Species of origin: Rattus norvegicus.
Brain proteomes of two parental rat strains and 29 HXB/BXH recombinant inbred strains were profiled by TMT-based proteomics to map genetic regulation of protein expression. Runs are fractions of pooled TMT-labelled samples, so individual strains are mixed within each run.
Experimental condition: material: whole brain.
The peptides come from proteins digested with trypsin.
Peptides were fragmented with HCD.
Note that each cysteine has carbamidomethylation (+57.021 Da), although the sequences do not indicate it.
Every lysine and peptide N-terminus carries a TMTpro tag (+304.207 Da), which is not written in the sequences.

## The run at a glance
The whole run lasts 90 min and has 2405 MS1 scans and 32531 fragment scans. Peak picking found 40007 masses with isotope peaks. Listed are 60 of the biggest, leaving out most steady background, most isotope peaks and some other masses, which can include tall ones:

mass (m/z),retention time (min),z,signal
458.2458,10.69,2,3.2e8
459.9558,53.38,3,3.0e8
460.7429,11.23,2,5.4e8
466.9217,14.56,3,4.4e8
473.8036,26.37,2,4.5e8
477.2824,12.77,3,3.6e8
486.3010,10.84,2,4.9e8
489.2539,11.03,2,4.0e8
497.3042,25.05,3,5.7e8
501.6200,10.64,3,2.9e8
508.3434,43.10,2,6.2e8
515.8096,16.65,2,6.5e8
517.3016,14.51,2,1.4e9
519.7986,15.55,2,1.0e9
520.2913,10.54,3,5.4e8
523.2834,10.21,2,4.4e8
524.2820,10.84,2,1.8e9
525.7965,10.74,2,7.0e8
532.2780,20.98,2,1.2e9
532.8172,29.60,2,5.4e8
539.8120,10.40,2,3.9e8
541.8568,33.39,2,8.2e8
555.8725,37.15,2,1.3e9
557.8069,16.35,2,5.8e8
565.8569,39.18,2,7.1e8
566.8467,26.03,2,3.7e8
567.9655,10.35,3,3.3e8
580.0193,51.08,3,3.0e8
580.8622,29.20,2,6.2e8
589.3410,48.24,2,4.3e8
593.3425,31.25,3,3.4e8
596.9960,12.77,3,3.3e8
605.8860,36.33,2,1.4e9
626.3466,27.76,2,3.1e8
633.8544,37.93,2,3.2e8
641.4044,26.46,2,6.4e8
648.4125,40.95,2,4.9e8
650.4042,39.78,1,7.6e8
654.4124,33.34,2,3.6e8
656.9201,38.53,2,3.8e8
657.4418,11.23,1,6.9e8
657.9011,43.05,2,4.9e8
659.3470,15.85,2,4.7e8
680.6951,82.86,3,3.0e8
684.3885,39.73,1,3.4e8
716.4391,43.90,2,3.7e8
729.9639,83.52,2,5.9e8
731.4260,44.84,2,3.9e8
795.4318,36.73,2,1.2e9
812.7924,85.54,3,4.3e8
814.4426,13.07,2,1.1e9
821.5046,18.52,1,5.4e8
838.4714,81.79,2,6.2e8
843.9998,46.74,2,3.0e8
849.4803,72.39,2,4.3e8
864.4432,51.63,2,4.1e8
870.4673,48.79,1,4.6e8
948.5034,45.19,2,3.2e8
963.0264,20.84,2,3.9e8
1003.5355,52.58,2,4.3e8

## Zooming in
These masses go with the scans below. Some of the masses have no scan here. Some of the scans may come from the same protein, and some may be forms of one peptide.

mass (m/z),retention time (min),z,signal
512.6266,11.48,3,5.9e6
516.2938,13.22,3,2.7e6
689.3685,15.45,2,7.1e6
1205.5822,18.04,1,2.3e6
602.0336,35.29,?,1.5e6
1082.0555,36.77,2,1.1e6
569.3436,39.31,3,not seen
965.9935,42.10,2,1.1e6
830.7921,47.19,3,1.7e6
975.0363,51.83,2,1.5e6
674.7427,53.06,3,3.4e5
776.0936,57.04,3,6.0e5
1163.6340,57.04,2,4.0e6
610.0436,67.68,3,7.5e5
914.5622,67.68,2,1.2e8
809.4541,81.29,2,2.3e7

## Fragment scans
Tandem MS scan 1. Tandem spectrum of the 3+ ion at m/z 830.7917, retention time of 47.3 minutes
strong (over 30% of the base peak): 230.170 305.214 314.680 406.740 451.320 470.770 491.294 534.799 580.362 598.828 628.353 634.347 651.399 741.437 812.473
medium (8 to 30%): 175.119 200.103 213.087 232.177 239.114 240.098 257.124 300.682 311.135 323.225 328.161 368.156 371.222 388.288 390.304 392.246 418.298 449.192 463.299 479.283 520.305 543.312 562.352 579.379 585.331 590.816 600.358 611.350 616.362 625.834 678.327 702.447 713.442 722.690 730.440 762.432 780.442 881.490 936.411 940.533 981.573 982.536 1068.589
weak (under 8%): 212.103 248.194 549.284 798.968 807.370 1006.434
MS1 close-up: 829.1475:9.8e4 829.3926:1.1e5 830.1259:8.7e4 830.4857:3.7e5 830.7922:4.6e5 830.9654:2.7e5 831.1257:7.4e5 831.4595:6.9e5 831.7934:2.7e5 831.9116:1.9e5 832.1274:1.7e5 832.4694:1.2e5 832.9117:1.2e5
Putative peptide: WHLAQQQAIQTTEAEK
Probability correct: 0.99
From: Switching B-cell complex subunit SWAP70 (Swap70, D3ZRE7)
Fragment annotation: internal AQ (200.103), internal QQ (257.124), intact tag (305.214), b2++ (314.680), internal AQQ (328.161), b3++ (371.222), b4++ (406.740), y1 (451.320), a1 (463.299), b5++ (470.770), b1 (491.294), b6++ (534.799), y2-H2O (562.352), y2 (580.362), b7++ (598.828), a2 (600.358), b8-NH3++ (625.834), b2 (628.353), b8++ (634.347), y3 (651.399), a3 (713.442), b3 (741.437), y4-H2O (762.432), y4 (780.442), b4 (812.473), y5 (881.490), b5 (940.533), y6 (982.536), b6 (1068.589)

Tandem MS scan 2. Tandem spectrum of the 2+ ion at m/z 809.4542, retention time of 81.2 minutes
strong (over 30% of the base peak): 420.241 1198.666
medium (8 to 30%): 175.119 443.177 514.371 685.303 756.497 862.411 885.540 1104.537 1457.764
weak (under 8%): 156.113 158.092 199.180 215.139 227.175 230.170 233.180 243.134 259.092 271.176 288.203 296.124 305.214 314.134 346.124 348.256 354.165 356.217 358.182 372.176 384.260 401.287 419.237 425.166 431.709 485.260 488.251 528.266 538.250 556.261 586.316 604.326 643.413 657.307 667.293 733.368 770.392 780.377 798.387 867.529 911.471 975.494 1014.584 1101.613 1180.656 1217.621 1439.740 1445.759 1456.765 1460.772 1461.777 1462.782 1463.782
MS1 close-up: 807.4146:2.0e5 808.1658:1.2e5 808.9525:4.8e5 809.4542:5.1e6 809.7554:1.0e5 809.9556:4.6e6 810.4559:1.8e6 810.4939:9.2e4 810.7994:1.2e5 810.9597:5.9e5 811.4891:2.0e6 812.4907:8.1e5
Putative peptide: DPSEEIEILLR
Probability correct: 0.99
From: Ribosomal protein S6 kinase alpha-1 (Rps6ka1, Q63531)
Fragment annotation: y1-NH3 (158.092), y1 (175.119), internal IL-CO (199.180), internal EI-CO (215.139), internal IL (227.175), internal EI (243.134), internal EE (259.092), y2-NH3 (271.176), y2 (288.203), internal PSE-H2O (296.124), intact tag (305.214), internal PSE (314.134), internal SEE (346.124), internal EEI-H2O (354.165), internal IEI (356.217), internal EEI (372.176), y3-NH3 (384.260), y3 (401.287), b1 (420.241), internal PSEE (443.177), internal EIEI (485.260), y4 (514.371), internal PSEEI (556.261), b3-H2O (586.316), b3 (604.326), y5 (643.413), internal PSEEIE (685.303), b4 (733.368), y6 (756.497), b5 (862.411), y7-H2O (867.529), y7 (885.540), b6 (975.494), y8 (1014.584), y9 (1101.613), b7 (1104.537), y10-H2O (1180.656), y10 (1198.666), b8 (1217.621)

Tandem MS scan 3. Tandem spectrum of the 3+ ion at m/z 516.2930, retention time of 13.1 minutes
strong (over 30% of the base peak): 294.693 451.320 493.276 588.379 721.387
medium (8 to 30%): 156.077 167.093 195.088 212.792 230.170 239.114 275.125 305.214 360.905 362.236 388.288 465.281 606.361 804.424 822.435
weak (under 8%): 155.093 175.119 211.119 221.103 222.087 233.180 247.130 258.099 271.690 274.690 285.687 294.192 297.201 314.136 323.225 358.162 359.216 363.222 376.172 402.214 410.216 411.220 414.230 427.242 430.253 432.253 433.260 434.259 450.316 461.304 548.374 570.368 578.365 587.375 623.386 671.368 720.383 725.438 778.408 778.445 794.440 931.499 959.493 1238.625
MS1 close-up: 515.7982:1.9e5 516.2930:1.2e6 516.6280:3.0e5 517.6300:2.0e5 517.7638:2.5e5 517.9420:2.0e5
Putative peptide: GMLDTHHK
Probability correct: 0.99
From: Eukaryotic translation initiation factor 5 (Eif5, Q07205)
Fragment annotation: internal TH-CO (211.119), internal TH-H2O (221.103), internal TH (239.114), internal HH-CO (247.130), internal HH (275.125), y2++ (294.693), intact tag (305.214), internal THH-H2O (358.162), b1 (362.236), y3++ (363.222), internal THH (376.172), y1 (451.320), a2 (465.281), b2 (493.276), y2-H2O (570.368), a3 (578.365), y2 (588.379), b3 (606.361), b4 (721.387), y3 (725.438), a5 (794.440), b5-H2O (804.424), b5 (822.435), a6 (931.499), b6 (959.493)

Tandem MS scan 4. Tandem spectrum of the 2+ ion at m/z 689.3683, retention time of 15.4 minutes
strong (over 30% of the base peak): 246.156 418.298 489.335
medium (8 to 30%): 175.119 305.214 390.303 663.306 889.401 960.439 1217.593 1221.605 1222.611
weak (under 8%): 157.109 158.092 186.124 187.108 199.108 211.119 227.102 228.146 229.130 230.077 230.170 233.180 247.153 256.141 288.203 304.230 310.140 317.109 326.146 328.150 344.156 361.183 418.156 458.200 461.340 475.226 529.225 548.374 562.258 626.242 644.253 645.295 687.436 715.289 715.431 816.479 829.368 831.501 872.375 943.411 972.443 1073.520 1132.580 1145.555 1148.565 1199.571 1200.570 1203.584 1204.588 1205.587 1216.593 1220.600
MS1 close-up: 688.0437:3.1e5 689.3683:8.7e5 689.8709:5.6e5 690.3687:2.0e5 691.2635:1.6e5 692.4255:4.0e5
Putative peptide: LAPETSNDAR
Probability correct: 0.99
From: APC membrane recruitment protein 2 (Amer2, A0A0G2JWK6)
Fragment annotation: y1-H2O (157.109), y1-NH3 (158.092), y1 (175.119), internal PE-CO (199.108), internal PE (227.102), y2-H2O (228.146), y2-NH3 (229.130), internal ND (230.077), y2 (246.156), intact tag (305.214), internal PET-H2O (310.140), internal SND (317.109), internal PET (328.150), y3-NH3 (344.156), y3 (361.183), a1 (390.303), internal TSND (418.156), b1 (418.298), y4-NH3 (458.200), a2 (461.340), y4 (475.226), b2 (489.335), internal PETSN (529.225), y5 (562.258), internal PETSND (644.253), y6-H2O (645.295), y6 (663.306), a4 (687.436), b4 (715.431), b5 (816.479), y8-NH3 (872.375), y8 (889.401), y9-NH3 (943.411), y9 (960.439), b8 (1132.580)

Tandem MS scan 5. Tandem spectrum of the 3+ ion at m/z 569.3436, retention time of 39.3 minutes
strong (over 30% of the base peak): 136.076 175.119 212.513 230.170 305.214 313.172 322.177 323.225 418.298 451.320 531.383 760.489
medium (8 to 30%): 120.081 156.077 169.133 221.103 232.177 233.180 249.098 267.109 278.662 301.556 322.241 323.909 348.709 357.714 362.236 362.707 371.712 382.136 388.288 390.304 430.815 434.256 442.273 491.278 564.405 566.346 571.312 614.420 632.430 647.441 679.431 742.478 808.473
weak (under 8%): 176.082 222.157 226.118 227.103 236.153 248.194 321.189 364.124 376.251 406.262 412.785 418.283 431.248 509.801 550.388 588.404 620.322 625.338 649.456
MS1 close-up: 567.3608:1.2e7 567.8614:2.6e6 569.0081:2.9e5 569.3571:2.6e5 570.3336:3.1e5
Putative peptide: GHGSVFVAPVK
Probability correct: 0.60
From: Microtubule-associated protein 6 (Map6, Q63560), if the peptide is right
Fragment annotation: F immonium (120.081), b3++ (278.662), intact tag (305.214), b4-H2O++ (313.172), b4++ (322.177), b1 (362.236), b5-H2O++ (362.707), b5++ (371.712), y1 (451.320), y2 (550.388), b4-H2O (625.338), y3 (647.441)

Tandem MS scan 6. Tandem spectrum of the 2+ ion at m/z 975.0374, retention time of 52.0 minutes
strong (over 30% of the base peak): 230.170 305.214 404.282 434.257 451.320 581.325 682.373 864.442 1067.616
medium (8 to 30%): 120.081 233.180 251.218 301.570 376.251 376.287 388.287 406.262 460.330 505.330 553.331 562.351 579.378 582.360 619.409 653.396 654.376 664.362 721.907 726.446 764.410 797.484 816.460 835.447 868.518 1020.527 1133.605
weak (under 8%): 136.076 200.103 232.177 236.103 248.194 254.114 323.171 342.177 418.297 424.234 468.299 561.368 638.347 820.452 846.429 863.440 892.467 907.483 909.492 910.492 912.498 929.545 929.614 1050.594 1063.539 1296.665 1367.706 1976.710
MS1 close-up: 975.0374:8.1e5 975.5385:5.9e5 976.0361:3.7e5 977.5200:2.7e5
Putative peptide: VTGSDAGQLYAMK
Probability correct: 0.99
From: a variant or close relative of Ribosomal protein S6 kinase alpha-1 (Rps6ka1, Q63531)
Fragment annotation: Y immonium (136.076), intact tag (305.214), a1 (376.287), b1 (404.282), y1 (451.320), b2 (505.330), b3 (562.351), y2 (582.360), y3 (653.396), b5 (764.410), y4 (816.460), b6 (835.447), b7 (892.467), y5 (929.545), b8 (1020.527), b9 (1133.605), b10 (1296.665), b11 (1367.706)

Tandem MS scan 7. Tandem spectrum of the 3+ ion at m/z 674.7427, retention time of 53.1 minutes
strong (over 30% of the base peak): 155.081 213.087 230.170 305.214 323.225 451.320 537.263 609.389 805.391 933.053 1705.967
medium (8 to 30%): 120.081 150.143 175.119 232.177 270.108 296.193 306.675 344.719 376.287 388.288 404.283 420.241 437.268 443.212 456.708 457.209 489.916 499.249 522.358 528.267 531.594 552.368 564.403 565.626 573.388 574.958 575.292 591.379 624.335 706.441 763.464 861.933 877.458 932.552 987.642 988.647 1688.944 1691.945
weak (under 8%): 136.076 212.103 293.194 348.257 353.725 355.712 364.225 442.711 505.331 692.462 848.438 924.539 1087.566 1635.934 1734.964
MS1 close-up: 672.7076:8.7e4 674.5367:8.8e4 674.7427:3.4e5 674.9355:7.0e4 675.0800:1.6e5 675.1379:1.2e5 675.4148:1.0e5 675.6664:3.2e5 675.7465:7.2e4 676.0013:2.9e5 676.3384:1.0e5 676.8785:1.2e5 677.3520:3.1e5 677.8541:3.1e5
Putative peptide: VTEQDRAILQLK
Probability correct: 0.99
From: Charged multivesicular body protein 6 (Chmp6, A0A8I6AQ75)
Fragment annotation: intact tag (305.214), a1 (376.287), b1 (404.283), y1 (451.320), b2 (505.331), y2 (564.403), y7++ (573.388), y3 (692.462), b5 (877.458), b7-NH3 (1087.566)

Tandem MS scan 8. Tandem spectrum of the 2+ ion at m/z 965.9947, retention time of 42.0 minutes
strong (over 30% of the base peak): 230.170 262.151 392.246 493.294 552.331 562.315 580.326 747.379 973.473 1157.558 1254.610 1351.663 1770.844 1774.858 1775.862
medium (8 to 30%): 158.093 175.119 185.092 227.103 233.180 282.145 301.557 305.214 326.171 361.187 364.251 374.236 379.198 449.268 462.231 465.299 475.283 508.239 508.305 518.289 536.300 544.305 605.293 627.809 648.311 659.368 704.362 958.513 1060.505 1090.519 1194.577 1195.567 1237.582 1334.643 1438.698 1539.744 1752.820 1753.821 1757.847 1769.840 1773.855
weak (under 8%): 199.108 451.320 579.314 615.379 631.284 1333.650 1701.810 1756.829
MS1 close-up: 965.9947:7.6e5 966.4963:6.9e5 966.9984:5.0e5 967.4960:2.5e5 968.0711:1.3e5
Putative peptide: STSPPPSPEVWAESR
Probability correct: 0.99
From: Dematin actin binding protein (Dmtn, A0A8I6AT61)
Fragment annotation: y1-NH3 (158.093), y1 (175.119), internal SP (185.092), internal PE-CO (199.108), internal PE (227.103), y2 (262.151), internal SPP (282.145), intact tag (305.214), internal PEV (326.171), a1 (364.251), internal SPPP (379.198), b1 (392.246), y4 (462.231), a2 (465.299), b2-H2O (475.283), b2 (493.294), internal PPSPE (508.239), a3 (552.331), b3-H2O (562.315), b3 (580.326), internal PPPSPE (605.293), y11++ (627.809), y5-NH3 (631.284), y5 (648.311), b4-H2O (659.368), y6 (747.379), b7 (958.513), y8 (973.473), y9 (1060.505), y10 (1157.558), y11-NH3 (1237.582), y11 (1254.610), y12-H2O (1333.650), y12-NH3 (1334.643), y12 (1351.663), y13 (1438.698), y14 (1539.744)

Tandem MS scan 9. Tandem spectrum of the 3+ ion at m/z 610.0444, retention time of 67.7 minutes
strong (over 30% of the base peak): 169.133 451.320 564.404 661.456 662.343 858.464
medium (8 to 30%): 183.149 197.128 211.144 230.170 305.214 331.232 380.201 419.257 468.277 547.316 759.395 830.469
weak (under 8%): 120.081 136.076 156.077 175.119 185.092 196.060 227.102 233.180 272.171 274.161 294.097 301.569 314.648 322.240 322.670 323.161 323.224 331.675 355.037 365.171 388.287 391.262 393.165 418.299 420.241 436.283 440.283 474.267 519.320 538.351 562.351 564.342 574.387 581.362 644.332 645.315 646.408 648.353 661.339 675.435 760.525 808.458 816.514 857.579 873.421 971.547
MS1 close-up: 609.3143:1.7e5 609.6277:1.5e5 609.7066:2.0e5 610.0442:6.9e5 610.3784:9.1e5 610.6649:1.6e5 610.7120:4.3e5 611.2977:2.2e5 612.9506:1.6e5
Putative peptide: NQDPVIPVPLK
Probability correct: 0.99
From: Microtubule-associated protein 6 (Map6, Q63560)
Fragment annotation: internal PV-CO (169.133), internal IP-CO (183.149), internal PV (197.128), internal IP (211.144), intact tag (305.214), y3++ (331.232), a1 (391.262), b1 (419.257), y1 (451.320), a2 (519.320), b2 (547.316), y2 (564.404), b3-H2O (644.332), b3-NH3 (645.315), y3 (661.456), b3 (662.343), b4 (759.395), y4 (760.525), a5 (830.469), y5 (857.579), b5 (858.464), b6 (971.547)

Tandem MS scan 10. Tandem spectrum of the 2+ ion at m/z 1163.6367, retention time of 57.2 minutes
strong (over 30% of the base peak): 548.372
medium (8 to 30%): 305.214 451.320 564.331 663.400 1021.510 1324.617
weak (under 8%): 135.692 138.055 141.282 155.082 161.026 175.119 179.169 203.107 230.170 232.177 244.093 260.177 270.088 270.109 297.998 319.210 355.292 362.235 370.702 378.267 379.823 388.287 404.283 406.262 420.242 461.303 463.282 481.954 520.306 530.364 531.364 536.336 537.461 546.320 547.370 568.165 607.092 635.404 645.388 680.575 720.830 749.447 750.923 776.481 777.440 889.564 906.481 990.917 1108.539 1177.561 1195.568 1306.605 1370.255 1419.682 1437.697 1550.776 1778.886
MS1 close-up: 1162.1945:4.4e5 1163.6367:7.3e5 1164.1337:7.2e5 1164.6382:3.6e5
Putative peptide: TGTVNEDSSEIILDPK
Probability correct: 0.99
From: Potassium/sodium hyperpolarization-activated cyclic nucleotide-gated channel 1 (Hcn1, Q9JKB0)
Fragment annotation: internal NE (244.093), intact tag (305.214), a1 (378.267), b1 (406.262), y1 (451.320), b2 (463.282), y2-H2O (530.364), a3 (536.336), b3-H2O (546.320), y2 (548.372), b3 (564.331), a4 (635.404), b4-H2O (645.388), b4 (663.400), a5 (749.447), y4 (776.481), b5 (777.440), y5 (889.564), b6 (906.481), b7 (1021.510), b8 (1108.539), b9-H2O (1177.561), b9 (1195.568), b10-H2O (1306.605), b10 (1324.617), b11-H2O (1419.682), b11 (1437.697), b12 (1550.776), b14 (1778.886)

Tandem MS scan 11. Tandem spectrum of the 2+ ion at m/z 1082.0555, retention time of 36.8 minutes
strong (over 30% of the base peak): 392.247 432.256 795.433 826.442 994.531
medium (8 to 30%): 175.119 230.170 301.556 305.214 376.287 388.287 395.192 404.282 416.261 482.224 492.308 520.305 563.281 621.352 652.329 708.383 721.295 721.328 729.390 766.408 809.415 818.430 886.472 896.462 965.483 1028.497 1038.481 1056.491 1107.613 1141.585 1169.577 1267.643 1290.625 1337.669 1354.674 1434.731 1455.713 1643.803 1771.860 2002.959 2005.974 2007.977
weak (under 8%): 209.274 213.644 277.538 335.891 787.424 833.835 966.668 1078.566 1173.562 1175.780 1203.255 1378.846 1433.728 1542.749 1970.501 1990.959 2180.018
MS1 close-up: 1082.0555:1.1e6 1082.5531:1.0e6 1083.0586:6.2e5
Putative peptide: SQTSTSCLPAPPAESVAR
Probability correct: 0.99
From: Amyloid beta precursor protein binding family B member 1 (Apbb1, P46933)
Fragment annotation: y1 (175.119), intact tag (305.214), b1 (392.247), internal PPAE (395.192), y4 (432.256), internal PPAES (482.224), a2 (492.308), b2 (520.305), internal PAPPAE (563.281), b3 (621.352), b4 (708.383), y7 (729.390), y8-NH3 (809.415), y8 (826.442), b6 (896.462), y10 (994.531), a7 (1028.497), b7-H2O (1038.481), b7 (1056.491), y11 (1107.613), a8 (1141.585), b8 (1169.577), y12 (1267.643), b10 (1337.669), y13 (1354.674), b11 (1434.731), y14 (1455.713), y15 (1542.749), y16 (1643.803), y17 (1771.860)

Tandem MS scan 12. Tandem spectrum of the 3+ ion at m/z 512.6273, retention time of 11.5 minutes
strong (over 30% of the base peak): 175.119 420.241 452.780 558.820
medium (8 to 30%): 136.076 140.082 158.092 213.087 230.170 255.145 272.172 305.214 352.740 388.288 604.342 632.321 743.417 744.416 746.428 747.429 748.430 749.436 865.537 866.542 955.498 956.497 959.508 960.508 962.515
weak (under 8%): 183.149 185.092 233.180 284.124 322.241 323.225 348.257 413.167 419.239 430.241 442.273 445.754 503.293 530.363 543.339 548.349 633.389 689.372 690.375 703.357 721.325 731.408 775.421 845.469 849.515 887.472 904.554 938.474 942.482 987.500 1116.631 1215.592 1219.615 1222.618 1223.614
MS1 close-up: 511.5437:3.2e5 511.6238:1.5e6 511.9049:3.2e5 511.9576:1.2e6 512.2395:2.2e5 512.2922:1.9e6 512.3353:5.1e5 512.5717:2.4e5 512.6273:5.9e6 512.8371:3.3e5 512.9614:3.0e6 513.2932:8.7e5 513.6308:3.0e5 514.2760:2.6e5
Putative peptide: DPDAEKPR
Probability correct: 0.99
From: Potassium/sodium hyperpolarization-activated cyclic nucleotide-gated channel 1 (Hcn1, Q9JKB0)
Fragment annotation: y1-NH3 (158.092), y1 (175.119), internal PD-CO (185.092), internal PD (213.087), y2-NH3 (255.145), y2 (272.172), internal PDA (284.124), intact tag (305.214), y3++ (352.740), internal PDAE (413.167), b1 (420.241), y5++ (452.780), internal KP (530.363), y7++ (558.820), b3 (632.321), internal AEK (633.389), b4 (703.357), internal PDAEK (845.469), y5 (904.554), y7 (1116.631)

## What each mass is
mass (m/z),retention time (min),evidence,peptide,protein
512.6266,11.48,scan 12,DPDAEKPR,Hcn1
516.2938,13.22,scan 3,GMLDTHHK,Eif5
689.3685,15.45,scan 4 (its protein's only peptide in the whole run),LAPETSNDAR,Amer2 (rests on one peptide)
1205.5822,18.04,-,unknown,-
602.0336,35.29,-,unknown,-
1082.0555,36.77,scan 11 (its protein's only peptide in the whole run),SQTSTSCLPAPPAESVAR,Apbb1 (rests on one peptide)
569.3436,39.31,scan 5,GHGSVFVAPVK (uncertain),"Map6, if the peptide is right"
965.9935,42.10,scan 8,STSPPPSPEVWAESR,Dmtn
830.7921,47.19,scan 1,WHLAQQQAIQTTEAEK,Swap70
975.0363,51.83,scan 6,VTGSDAGQLYAMK,a variant or close relative of Rps6ka1
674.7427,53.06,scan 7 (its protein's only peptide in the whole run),VTEQDRAILQLK,Chmp6 (rests on one peptide)
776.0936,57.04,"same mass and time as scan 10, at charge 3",TGTVNEDSSEIILDPK,Hcn1
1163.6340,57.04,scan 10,TGTVNEDSSEIILDPK,Hcn1
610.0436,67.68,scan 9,NQDPVIPVPLK,Map6
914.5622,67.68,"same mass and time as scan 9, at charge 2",NQDPVIPVPLK,Map6
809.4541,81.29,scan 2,DPSEEIEILLR,Rps6ka1

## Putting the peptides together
- Scans 2 and 6: 2 peptides of Ribosomal protein S6 kinase alpha-1 (Rps6ka1, Q63531) or of its close relatives.
- Scans 10 and 12: 2 peptides of Potassium/sodium hyperpolarization-activated cyclic nucleotide-gated channel 1 (Hcn1, Q9JKB0). These scans cover residues 185-200 and 890-897 of its 902 residues.